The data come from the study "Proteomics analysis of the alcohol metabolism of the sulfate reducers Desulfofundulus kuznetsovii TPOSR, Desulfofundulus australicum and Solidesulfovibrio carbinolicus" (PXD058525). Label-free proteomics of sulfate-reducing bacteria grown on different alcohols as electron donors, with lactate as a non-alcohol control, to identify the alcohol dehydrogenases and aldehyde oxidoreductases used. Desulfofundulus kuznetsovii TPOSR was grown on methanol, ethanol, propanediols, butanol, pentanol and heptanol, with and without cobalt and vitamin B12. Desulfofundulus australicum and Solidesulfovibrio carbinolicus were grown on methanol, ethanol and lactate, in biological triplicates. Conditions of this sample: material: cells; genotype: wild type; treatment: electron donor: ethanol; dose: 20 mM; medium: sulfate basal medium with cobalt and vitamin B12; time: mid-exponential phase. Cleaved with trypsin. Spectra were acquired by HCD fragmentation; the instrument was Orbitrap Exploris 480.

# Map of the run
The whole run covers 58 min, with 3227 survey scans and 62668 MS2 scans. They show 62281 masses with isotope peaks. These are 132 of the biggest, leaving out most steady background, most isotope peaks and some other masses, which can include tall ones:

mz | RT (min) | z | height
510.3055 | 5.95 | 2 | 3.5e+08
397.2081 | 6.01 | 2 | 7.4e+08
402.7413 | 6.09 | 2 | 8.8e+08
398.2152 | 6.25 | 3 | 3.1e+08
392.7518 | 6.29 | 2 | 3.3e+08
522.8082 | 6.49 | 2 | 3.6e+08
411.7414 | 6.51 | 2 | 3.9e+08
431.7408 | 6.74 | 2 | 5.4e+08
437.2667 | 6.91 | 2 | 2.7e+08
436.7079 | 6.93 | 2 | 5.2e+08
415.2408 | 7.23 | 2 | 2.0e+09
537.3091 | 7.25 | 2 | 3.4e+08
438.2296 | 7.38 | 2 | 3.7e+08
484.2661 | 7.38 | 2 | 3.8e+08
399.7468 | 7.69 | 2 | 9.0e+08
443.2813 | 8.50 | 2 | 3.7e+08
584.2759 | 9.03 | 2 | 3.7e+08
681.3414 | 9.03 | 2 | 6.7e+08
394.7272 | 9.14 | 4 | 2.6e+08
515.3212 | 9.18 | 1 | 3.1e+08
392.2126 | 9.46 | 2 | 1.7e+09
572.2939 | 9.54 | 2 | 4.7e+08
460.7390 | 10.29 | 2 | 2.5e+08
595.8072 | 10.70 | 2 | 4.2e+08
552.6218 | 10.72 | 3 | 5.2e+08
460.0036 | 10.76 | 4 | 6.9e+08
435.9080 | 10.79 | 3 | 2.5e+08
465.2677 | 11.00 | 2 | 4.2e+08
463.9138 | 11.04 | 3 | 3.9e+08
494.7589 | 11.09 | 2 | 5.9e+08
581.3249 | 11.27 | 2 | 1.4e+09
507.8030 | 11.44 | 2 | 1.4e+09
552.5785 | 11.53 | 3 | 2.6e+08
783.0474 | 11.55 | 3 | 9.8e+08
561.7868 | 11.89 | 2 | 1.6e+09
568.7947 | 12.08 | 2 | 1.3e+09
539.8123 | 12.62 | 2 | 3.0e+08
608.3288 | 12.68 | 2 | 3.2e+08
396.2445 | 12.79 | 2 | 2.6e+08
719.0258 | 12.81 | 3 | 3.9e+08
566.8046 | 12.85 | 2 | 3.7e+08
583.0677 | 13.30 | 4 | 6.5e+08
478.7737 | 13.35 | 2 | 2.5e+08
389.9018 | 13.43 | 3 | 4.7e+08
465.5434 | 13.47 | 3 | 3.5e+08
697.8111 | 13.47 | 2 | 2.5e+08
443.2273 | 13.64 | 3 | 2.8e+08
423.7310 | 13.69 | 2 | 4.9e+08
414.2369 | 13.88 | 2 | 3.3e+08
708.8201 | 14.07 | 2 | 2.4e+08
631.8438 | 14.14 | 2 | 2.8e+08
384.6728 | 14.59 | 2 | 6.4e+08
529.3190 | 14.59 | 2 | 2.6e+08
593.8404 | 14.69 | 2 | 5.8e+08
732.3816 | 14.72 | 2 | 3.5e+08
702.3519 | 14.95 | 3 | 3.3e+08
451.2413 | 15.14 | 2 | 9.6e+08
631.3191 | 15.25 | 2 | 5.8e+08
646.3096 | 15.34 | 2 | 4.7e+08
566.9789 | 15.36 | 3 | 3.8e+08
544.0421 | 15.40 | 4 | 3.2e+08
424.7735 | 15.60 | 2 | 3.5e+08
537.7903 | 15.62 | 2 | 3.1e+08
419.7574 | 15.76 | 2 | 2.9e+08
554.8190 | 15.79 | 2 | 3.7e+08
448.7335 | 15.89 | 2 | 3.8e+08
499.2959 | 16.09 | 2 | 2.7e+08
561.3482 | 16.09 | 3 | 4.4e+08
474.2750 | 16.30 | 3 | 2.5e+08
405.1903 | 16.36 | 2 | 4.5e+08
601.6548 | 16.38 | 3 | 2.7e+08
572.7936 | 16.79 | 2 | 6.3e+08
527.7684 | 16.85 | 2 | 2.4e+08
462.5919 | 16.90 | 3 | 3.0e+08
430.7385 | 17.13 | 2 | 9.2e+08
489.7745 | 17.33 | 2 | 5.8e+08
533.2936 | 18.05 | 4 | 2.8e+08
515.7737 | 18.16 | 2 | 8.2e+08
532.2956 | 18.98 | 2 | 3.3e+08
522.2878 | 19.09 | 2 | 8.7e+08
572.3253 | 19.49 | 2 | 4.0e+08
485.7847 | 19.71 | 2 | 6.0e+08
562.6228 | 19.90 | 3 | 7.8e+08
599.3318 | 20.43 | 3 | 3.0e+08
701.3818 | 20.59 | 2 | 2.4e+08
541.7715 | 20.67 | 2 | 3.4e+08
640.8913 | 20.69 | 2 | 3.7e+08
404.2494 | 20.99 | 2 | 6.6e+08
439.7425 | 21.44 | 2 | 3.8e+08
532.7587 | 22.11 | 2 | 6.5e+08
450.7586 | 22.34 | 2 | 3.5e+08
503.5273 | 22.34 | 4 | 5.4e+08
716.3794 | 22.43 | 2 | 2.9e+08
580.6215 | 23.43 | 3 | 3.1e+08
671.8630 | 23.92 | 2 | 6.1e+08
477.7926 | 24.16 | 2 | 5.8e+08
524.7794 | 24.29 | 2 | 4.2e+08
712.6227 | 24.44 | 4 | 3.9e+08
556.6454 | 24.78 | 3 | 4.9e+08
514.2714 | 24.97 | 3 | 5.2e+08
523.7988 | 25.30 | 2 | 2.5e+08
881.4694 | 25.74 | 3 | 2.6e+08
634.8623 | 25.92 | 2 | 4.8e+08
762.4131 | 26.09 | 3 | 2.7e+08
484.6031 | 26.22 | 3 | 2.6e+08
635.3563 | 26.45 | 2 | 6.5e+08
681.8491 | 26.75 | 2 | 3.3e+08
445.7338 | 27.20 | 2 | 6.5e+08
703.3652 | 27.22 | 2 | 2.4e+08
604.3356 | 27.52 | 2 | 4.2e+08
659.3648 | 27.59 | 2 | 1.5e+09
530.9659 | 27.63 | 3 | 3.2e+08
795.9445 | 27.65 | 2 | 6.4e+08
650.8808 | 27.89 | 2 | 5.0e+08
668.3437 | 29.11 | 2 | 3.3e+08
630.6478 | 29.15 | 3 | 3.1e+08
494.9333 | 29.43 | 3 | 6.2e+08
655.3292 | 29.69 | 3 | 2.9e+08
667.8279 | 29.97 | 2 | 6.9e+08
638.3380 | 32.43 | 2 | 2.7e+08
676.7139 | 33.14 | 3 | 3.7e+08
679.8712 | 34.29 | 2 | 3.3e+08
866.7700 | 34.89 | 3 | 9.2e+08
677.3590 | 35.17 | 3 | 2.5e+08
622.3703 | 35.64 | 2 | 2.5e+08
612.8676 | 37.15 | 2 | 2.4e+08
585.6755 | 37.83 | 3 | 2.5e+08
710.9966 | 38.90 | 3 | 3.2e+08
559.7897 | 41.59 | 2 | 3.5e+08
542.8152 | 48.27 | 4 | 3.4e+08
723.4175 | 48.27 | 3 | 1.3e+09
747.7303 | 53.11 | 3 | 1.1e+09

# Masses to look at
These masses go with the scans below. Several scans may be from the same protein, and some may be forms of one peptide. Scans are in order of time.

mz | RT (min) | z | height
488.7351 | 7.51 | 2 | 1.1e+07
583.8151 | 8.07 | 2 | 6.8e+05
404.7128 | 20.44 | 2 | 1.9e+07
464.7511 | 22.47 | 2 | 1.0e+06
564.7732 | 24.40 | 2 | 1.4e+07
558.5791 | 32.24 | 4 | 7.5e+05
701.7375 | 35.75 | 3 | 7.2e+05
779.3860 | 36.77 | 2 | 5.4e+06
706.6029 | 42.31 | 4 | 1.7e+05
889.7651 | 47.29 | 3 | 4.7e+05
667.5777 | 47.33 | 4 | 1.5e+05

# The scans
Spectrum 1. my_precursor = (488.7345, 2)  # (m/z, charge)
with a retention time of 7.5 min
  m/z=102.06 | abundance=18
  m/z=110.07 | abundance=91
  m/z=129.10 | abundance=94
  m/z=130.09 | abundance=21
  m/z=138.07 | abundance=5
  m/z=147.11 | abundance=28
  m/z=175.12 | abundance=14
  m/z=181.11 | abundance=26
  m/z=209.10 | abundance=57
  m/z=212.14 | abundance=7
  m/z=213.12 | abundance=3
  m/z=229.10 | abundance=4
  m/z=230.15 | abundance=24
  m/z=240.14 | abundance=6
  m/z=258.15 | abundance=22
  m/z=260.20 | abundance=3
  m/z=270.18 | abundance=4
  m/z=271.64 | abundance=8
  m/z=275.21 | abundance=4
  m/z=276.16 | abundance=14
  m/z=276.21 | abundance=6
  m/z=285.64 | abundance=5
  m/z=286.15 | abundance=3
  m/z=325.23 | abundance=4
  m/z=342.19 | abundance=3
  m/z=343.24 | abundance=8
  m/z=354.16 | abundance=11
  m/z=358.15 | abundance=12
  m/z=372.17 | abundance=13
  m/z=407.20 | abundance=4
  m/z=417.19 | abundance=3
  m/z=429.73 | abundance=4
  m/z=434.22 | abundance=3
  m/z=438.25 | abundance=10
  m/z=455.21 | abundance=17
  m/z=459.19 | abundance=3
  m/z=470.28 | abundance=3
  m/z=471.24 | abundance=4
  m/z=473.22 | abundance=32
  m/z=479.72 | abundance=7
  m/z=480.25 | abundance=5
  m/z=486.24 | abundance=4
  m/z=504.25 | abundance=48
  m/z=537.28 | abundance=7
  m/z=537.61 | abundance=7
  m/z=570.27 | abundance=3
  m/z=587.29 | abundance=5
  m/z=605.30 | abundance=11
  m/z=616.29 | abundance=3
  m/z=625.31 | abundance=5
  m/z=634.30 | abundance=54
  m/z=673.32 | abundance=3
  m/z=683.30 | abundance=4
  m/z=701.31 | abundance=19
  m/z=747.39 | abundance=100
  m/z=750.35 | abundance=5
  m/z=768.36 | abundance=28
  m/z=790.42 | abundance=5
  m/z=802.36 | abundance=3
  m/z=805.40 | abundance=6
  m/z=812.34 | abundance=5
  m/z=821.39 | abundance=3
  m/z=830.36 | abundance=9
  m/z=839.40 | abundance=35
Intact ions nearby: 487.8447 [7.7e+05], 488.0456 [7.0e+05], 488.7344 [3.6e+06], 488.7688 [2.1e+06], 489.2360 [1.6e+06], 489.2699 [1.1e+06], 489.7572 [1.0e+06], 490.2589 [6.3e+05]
ID: HAYTPMEK
How sure: 0.99
Other candidates: -
From: Citrate synthase (gltA, A0A4P6HN22, Solidesulfovibrio carbinolicus)
Labelled peaks:
Imm-E	102.06
Imm-H	110.07
y1-H2O+	129.10
y1-NH3+	130.09
y1+	147.11
a2+	181.11
b2+	209.10
internal PM	229.10
y2-H2O+	258.15
y2+	276.16
b5++	285.64
b3-H2O+	354.16
internal PME	358.15
b3+	372.17
y3+	407.20
b4-H2O+	455.21
internal TPME	459.19
b4+	473.22
y4-H2O+	486.24
y4+	504.25
b5+	570.27
y5-H2O+	587.29
y5+	605.30
a6+	673.32
b6-H2O+	683.30
b6+	701.31
y6-H2O+	750.35
y6+	768.36
a7+	802.36
b7-H2O+	812.34
y7-H2O+	821.39
b7+	830.36
y7+	839.40

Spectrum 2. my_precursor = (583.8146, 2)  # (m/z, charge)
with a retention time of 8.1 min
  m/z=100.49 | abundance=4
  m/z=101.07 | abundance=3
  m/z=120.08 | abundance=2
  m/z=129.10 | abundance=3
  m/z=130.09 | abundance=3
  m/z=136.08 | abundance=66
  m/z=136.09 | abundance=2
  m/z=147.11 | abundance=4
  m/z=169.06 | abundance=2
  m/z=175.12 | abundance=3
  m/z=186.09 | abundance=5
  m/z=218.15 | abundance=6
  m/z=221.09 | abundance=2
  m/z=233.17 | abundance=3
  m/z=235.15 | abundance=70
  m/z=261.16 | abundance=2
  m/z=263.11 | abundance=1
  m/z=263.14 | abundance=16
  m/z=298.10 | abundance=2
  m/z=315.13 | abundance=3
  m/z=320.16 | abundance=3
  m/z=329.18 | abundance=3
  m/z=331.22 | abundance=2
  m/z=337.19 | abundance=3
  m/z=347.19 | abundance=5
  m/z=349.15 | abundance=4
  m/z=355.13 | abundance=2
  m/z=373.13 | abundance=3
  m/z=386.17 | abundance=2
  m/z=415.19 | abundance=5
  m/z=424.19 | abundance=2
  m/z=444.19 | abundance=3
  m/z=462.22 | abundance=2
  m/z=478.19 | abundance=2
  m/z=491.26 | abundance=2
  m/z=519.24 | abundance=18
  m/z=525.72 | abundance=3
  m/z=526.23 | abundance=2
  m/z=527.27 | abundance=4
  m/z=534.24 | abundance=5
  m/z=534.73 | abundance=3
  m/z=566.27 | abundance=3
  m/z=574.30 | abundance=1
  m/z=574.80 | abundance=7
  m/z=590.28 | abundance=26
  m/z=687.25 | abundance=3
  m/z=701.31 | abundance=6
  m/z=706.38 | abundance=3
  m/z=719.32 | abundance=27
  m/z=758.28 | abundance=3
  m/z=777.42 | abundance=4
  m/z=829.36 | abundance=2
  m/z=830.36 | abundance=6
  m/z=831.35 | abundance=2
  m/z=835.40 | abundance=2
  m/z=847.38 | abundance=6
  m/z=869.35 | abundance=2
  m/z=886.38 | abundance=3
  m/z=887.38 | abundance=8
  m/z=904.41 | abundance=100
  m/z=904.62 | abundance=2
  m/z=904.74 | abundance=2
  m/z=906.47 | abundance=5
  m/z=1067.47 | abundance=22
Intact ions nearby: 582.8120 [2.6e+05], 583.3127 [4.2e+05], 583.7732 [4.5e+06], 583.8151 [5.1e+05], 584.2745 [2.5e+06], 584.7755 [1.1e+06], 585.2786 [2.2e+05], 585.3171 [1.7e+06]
ID: IFEASKTSAGR
How sure: 0.90
Other candidates: -
From: Citrate synthase (gltA, A0A4P6HN22, Solidesulfovibrio carbinolicus)
Labelled peaks:
Imm-F	120.08
y1+	175.12
a2+	233.17
b2+	261.16
y5+	491.26
y10++	527.27
prec-H2O++	574.80
y7+	706.38
b7+	777.42
y9+	906.47
Likely interfering peptide: VYGQEAGDEAK, 2+, precursor 583.77. Ions: y1+ 147.11, y2+ 218.15, b2+ 263.14, b3+ 320.16, y3+ 347.19, y4+ 462.22, y5+ 519.24, y6+ 590.28, y7+ 719.32, y8+ 847.38, y9+ 904.41, y10+ 1067.47

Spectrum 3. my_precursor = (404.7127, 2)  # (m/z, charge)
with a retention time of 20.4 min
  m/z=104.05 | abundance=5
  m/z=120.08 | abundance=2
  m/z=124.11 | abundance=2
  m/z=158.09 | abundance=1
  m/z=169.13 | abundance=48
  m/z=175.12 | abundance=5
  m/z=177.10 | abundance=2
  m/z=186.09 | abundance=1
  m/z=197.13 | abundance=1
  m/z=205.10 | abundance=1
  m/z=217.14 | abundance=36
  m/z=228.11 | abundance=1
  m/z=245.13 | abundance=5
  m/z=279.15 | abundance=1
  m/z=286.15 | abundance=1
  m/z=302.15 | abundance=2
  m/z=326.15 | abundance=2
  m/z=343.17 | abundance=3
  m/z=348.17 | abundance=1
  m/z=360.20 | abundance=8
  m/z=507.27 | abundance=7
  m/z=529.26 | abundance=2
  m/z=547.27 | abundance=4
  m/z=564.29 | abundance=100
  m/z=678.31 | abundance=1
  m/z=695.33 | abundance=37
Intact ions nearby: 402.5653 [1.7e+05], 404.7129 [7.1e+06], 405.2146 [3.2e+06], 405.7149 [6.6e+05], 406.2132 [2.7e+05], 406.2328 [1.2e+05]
ID: LMGFGQR
How sure: 0.99
Other candidates: -
From: Citrate synthase (gltA, A0A4P6HN22, Solidesulfovibrio carbinolicus)
Labelled peaks:
Imm-M	104.05
Imm-F	120.08
y1-NH3+	158.09
y1+	175.12
internal GF-CO	177.10
internal GQ	186.09
internal GF	205.10
a2+	217.14
b2+	245.13
y2-NH3+	286.15
b3+	302.15
y3-NH3+	343.17
y6++	348.17
y3+	360.20
y4+	507.27
y5-NH3+	547.27
y5+	564.29
y6-NH3+	678.31
y6+	695.33

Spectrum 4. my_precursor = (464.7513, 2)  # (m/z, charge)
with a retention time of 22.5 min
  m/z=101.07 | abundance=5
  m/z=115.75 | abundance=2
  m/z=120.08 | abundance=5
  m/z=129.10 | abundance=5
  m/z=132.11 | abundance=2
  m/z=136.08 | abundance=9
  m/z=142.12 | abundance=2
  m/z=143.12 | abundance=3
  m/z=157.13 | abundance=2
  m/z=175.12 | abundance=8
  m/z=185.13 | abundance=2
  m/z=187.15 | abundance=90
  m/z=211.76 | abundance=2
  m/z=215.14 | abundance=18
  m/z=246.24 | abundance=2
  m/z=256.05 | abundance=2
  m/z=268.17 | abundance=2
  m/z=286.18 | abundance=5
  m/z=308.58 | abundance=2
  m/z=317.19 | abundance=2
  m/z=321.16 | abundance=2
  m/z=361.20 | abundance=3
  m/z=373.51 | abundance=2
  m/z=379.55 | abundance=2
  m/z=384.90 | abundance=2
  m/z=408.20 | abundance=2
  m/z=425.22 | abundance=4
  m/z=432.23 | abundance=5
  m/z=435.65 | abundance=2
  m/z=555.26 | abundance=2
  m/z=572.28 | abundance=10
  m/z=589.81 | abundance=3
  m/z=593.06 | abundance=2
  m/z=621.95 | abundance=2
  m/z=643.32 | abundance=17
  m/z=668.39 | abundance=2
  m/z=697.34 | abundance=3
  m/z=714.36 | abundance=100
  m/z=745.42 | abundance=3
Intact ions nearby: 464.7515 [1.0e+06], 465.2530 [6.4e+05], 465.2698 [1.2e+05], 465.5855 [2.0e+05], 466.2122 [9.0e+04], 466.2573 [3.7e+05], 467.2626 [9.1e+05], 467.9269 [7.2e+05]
ID: TIAAFSYR
How sure: 0.99
Other candidates: -
From: Citrate synthase (gltA, A0A4P6HN22, Solidesulfovibrio carbinolicus)
Labelled peaks:
Imm-F	120.08
Imm-Y	136.08
internal IA-CO	157.13
y1+	175.12
internal IA	185.13
a2+	187.15
b2+	215.14
b3-H2O+	268.17
b3+	286.18
y2-NH3+	321.16
y3+	425.22
y4-NH3+	555.26
y4+	572.28
y5+	643.32
y6-NH3+	697.34
y6+	714.36

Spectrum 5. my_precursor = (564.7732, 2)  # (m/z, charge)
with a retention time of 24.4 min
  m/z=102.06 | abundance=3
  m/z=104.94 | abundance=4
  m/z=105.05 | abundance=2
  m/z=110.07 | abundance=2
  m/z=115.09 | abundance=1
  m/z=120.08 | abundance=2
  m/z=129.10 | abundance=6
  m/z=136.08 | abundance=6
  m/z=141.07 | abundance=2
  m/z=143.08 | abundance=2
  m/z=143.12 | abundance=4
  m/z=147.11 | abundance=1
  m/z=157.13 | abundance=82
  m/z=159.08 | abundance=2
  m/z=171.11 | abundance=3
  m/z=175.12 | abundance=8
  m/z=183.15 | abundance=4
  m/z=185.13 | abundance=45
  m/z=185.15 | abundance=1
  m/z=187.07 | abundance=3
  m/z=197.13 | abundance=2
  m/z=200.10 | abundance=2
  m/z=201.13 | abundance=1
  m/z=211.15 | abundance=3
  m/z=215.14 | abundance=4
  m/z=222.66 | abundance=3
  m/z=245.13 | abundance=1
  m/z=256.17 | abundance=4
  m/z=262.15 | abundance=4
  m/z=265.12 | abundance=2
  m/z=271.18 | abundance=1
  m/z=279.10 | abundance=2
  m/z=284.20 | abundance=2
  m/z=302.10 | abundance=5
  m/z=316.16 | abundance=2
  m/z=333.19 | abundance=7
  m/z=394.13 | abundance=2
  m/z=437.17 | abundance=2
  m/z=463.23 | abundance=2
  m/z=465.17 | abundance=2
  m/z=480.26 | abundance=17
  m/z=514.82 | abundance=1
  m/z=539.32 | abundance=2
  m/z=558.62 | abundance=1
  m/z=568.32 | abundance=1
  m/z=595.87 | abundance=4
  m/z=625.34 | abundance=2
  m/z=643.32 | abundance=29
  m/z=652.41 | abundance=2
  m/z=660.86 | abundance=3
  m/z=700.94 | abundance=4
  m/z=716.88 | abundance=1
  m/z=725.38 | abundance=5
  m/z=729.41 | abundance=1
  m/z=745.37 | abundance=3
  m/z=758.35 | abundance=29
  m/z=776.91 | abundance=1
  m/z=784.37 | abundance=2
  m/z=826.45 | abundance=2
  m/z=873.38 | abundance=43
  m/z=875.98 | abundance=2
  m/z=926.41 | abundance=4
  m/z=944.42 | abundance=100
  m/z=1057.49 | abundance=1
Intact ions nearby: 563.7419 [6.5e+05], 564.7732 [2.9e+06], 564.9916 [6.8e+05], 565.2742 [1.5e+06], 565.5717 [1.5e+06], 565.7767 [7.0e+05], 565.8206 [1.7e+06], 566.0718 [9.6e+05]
ID: ALADDYFASR
How sure: 0.99
Other candidates: -
From: Citrate synthase (gltA, A0A4P6HN22, Solidesulfovibrio carbinolicus)
Labelled peaks:
Imm-F	120.08
Imm-Y	136.08
internal AS-H2O	141.07
a2+	157.13
internal AS	159.08
y1+	175.12
b2+	185.13
internal AD	187.07
y2-NH3+	245.13
b3+	256.17
y2+	262.15
internal DY	279.10
internal ADD	302.10
y3-NH3+	316.16
y3+	333.19
internal DDY	394.13
y4-NH3+	463.23
internal ADDY	465.17
y4+	480.26
y5+	643.32
y6+	758.35
y7+	873.38
y8-H2O+	926.41
y8+	944.42

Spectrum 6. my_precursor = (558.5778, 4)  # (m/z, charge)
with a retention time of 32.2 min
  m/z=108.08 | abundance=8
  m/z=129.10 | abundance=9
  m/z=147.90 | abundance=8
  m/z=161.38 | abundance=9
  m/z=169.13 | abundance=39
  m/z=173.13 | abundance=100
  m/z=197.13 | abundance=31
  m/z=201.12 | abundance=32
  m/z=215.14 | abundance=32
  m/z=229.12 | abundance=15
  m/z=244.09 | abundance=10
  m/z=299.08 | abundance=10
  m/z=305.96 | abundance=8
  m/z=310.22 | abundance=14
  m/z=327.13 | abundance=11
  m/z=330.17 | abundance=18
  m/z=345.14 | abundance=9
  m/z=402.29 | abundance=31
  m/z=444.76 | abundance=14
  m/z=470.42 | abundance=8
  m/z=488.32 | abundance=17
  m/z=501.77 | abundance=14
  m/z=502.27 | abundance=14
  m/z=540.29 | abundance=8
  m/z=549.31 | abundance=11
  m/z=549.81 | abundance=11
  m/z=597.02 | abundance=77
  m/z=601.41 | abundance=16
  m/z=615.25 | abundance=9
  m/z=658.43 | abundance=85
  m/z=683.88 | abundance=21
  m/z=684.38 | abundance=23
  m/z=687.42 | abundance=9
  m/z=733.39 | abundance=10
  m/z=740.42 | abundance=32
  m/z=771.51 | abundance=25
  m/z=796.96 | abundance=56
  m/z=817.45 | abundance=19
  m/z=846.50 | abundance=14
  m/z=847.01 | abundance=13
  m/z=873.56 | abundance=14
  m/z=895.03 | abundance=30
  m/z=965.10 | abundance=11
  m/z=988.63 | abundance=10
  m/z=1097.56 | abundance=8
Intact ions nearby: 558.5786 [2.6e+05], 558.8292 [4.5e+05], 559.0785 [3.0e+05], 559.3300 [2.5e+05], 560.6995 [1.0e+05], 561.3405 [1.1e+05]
ID: TVEIPVIIGDHVEKALDVRK
How sure: 0.90
Other candidates: -
From: Citrate synthase (gltA, A0A4P6HN22, Solidesulfovibrio carbinolicus)
Labelled peaks:
y1-H2O+	129.10
internal PV-CO	169.13
a2+	173.13
internal PV	197.13
b2+	201.12
internal VE	229.12
internal IPV	310.22
b3+	330.17
y3+	402.29
y16+++	597.02
y12++	683.88
y12++ 13C	684.38
y13++	740.42
y14++	796.96
y15++	846.50
y16++	895.03
Likely interfering peptide: AGDTLGLLSLR, 2+, precursor 558.33. Ions: b3+ 244.09, b4+ 345.14, y4+ 488.32, y5+ 601.41, y6+ 658.43, y7+ 771.51

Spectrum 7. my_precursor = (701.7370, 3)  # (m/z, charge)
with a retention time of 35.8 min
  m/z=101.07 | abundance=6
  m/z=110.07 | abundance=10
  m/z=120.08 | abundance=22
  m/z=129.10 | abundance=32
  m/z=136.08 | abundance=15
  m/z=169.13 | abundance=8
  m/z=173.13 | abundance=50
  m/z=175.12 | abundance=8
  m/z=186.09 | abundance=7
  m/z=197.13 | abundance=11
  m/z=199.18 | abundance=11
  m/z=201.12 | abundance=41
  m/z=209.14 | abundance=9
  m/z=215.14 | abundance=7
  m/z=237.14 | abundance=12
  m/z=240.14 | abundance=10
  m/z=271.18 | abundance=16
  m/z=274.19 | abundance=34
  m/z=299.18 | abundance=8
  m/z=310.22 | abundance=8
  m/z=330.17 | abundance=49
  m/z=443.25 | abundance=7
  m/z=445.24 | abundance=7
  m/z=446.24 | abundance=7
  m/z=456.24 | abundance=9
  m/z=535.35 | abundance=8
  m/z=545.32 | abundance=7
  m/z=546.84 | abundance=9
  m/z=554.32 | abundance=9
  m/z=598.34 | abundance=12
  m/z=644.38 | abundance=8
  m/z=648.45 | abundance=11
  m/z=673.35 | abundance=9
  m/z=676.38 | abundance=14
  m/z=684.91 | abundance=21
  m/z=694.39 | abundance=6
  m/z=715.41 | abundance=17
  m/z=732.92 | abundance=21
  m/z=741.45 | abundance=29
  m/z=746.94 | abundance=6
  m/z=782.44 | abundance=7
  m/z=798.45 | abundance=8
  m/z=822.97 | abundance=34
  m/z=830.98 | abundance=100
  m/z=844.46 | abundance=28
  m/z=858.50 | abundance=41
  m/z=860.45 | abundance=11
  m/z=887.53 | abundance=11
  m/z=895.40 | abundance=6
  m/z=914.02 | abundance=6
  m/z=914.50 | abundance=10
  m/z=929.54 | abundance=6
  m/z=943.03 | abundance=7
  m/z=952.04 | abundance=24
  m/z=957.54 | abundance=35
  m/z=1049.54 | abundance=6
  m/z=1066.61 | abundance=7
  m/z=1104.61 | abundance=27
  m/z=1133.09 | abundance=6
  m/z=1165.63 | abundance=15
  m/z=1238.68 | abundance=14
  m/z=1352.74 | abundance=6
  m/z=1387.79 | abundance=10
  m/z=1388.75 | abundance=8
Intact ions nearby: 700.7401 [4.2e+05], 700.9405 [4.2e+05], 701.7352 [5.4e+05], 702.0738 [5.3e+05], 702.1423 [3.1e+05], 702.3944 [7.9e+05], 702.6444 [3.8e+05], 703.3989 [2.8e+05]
Compared with scan 6, this peptide measures about 128.09 Da lighter. Recurring here: that scan's b2+ and b3+. Moved by the same mass, divided by the ion's charge: that scan's y3+ to 274.19 (y2+ here), y13++ to 676.38 (y12++ here), y14++ to 732.92 (y13++ here), y16++ to 830.98 (y15++ here).
ID: TVEIPVIIGDHVEKALDVR
How sure: 0.99
Other candidates: -
From: Citrate synthase (gltA, A0A4P6HN22, Solidesulfovibrio carbinolicus)
Labelled peaks:
Imm-H	110.07
a2+	173.13
y1+	175.12
b2+	201.12
y2+	274.19
internal IPV	310.22
b3+	330.17
b4+	443.25
y12++	676.38
y13++	732.92
y15++	830.98
y16++	887.53
y8+	929.54
y17-H2O++	943.03
y17++	952.04
y9+	1066.61

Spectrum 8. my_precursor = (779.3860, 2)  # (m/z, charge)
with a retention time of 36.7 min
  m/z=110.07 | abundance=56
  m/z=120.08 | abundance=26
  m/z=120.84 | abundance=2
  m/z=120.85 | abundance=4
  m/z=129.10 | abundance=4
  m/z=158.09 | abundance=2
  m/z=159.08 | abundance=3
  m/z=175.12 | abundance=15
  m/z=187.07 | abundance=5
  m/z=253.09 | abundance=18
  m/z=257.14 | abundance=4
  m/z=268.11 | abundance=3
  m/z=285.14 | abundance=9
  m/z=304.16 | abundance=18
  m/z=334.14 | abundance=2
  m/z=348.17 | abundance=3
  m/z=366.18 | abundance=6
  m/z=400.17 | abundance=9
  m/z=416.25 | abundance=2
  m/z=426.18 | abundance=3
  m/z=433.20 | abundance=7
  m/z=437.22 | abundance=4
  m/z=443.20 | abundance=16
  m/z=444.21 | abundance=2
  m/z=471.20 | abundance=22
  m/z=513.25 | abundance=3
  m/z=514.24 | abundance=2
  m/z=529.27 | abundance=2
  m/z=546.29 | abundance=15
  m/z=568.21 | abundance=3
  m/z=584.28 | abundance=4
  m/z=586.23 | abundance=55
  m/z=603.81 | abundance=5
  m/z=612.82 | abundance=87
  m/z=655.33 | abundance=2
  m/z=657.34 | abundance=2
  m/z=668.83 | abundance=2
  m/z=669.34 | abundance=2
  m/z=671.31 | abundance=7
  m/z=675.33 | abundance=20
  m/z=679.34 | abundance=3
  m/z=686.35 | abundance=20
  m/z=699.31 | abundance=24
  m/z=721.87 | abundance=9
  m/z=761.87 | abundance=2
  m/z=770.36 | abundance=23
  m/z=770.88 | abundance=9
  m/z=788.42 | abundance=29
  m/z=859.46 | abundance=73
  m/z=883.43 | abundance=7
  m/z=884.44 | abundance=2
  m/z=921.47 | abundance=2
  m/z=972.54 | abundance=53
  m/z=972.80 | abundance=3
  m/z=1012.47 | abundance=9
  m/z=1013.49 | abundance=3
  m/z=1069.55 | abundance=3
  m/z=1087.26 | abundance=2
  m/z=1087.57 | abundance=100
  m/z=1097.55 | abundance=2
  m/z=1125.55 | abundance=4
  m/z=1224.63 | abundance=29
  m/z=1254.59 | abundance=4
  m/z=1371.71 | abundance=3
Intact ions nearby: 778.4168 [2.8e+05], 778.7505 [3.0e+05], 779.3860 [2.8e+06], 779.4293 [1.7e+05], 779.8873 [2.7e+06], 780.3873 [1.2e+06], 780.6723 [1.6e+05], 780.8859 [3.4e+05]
ID: DAFHDIALEIEER
How sure: 0.99
Other candidates: -
From: Citrate synthase (gltA, A0A4P6HN22, Solidesulfovibrio carbinolicus)
Labelled peaks:
Imm-H	110.07
Imm-F	120.08
y1-NH3+	158.09
a2+	159.08
y1+	175.12
b2+	187.07
internal HD	253.09
internal FH-CO	257.14
internal FH	285.14
y2+	304.16
b3+	334.14
internal HDI	366.18
internal FHD	400.17
y3+	433.20
internal HDIA	437.22
a4+	443.20
b4+	471.20
y4-NH3+	529.27
y4+	546.29
b5-H2O+	568.21
b5+	586.23
y10-H2O++	603.81
y10++	612.82
a6+	671.31
y5+	675.33
y11++	686.35
b6+	699.31
y12++	721.87
prec-NH3++	770.88
y6+	788.42
y7+	859.46
b8+	883.43
y8+	972.54
b9+	1012.47
y9-H2O+	1069.55
y9+	1087.57
y10+	1224.63
y11+	1371.71

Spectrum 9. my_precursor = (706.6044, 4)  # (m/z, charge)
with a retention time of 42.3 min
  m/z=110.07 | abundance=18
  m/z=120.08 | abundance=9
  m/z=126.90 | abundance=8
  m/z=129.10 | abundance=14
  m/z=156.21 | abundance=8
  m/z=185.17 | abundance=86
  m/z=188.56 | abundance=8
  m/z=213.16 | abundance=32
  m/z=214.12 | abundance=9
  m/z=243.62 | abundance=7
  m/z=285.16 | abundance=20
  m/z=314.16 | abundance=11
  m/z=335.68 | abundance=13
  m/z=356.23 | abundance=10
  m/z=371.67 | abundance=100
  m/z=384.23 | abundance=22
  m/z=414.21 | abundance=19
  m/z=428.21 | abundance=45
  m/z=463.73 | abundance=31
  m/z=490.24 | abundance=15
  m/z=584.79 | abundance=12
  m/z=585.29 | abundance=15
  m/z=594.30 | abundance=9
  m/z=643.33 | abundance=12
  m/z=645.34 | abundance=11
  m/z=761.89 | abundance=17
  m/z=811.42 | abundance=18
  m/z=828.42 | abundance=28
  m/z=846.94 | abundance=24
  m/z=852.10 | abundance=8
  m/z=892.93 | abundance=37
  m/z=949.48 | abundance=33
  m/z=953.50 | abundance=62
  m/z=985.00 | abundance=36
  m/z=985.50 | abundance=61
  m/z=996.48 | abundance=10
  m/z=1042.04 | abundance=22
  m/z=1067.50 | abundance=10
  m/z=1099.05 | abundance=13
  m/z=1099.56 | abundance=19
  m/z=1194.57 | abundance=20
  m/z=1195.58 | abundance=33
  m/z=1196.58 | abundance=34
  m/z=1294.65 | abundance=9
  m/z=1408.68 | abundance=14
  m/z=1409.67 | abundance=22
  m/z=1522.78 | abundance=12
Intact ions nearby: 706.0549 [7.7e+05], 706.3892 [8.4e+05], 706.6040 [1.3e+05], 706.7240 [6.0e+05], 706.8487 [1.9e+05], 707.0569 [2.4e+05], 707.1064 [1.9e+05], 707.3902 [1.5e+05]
ID: RDAFHDIALEIEERALADDYFASR
How sure: 0.90
Other candidates: -
From: Citrate synthase (gltA, A0A4P6HN22, Solidesulfovibrio carbinolicus)
Labelled peaks:
Imm-H	110.07
Imm-F	120.08
b5++	314.16
b6++	371.67
b7++	428.21
b8++	463.73
b4+	490.24
b10++	584.79
b10++ 13C	585.29
y5+	643.33
y14++	828.42
y15++	892.93
y16++	949.48
y17++	985.00
y17++ 13C	985.50
y19++	1099.05
y19++ 13C	1099.56

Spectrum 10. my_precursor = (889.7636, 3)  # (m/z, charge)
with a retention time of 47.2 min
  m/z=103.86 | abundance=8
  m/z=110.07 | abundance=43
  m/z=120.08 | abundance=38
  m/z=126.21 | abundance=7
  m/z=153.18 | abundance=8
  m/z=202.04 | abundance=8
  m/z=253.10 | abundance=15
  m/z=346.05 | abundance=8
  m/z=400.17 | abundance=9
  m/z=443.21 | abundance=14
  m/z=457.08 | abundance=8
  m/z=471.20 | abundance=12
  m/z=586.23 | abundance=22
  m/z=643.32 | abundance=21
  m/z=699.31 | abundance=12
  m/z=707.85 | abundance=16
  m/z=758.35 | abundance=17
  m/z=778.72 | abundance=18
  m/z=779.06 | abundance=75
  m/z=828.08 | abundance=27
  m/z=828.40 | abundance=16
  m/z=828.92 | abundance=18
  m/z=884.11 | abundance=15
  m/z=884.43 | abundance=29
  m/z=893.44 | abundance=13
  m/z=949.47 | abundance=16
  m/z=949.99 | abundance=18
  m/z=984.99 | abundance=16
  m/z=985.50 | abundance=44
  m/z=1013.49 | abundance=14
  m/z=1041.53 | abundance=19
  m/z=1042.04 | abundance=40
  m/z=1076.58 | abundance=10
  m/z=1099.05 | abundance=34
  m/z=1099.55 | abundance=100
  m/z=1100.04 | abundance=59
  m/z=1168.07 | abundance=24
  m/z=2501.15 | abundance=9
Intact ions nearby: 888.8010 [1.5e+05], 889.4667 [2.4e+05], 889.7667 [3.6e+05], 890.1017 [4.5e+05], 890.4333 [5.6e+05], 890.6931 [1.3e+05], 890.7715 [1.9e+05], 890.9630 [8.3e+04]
Relative to scan 9, this peptide measures about 156.12 Da lighter. The peaks in common include that scan's y5+, y16++, y17++ and y19++.
ID: DAFHDIALEIEERALADDYFASR
How sure: 0.90
Other candidates: -
From: Citrate synthase (gltA, A0A4P6HN22, Solidesulfovibrio carbinolicus)
Labelled peaks:
Imm-H	110.07
Imm-F	120.08
internal FHD	400.17
a4+	443.21
b4+	471.20
b5+	586.23
y5+	643.32
b6+	699.31
y6+	758.35
y20+++	778.72
y15-NH3++	884.43
y16++	949.47
y17++	984.99
y18++	1041.53
y18++ 13C	1042.04
y19++	1099.05
b20++	1168.07

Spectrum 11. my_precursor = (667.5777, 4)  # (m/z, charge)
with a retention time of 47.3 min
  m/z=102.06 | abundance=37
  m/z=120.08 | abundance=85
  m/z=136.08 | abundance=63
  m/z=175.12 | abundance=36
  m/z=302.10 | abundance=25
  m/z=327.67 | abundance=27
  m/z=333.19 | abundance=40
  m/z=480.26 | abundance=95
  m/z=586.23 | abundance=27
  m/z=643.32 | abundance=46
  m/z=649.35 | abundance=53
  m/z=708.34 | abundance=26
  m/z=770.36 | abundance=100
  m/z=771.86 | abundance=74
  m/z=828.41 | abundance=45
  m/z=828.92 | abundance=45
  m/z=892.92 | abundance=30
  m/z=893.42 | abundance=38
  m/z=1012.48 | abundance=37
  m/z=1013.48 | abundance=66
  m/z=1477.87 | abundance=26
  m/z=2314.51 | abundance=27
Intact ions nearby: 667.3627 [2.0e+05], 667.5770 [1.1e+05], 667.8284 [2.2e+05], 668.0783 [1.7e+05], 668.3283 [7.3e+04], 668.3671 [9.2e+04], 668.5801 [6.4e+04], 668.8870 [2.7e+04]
Compared with scan 9, the neutral mass is about 156.11 Da lighter. Shared peaks include that scan's y5+, y14++ and y15++.
ID: DAFHDIALEIEERALADDYFASR
How sure: 0.90
Other candidates: -
From: Citrate synthase (gltA, A0A4P6HN22, Solidesulfovibrio carbinolicus)
Labelled peaks:
Imm-E	102.06
Imm-F	120.08
Imm-Y	136.08
y1+	175.12
y3+	333.19
y4+	480.26
b5+	586.23
y5+	643.32
b7+	770.36
y13++	771.86
y14++	828.41
y15++	892.92
y15++ 13C	893.42
b9+	1012.48

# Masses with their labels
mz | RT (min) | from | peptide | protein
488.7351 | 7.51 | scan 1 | HAYTPMEK | gltA
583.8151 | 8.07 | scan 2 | IFEASKTSAGR | gltA
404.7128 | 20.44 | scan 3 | LMGFGQR | gltA
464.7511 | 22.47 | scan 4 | TIAAFSYR | gltA
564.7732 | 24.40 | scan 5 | ALADDYFASR | gltA
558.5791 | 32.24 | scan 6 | TVEIPVIIGDHVEKALDVRK | gltA
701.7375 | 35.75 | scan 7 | TVEIPVIIGDHVEKALDVR | gltA
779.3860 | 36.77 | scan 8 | DAFHDIALEIEER | gltA
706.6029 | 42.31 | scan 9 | RDAFHDIALEIEERALADDYFASR | gltA
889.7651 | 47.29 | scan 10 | DAFHDIALEIEERALADDYFASR | gltA
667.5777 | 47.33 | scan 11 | DAFHDIALEIEERALADDYFASR | gltA

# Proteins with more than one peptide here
- Scans 1, 2, 3, 4, 5, 6, 7, 8, 9, 10 and 11: 10 peptides of Citrate synthase (gltA, A0A4P6HN22, Solidesulfovibrio carbinolicus). These scans cover residues 15-34, 172-179, 290-307, 334-357 and 421-428 of its 431 residues.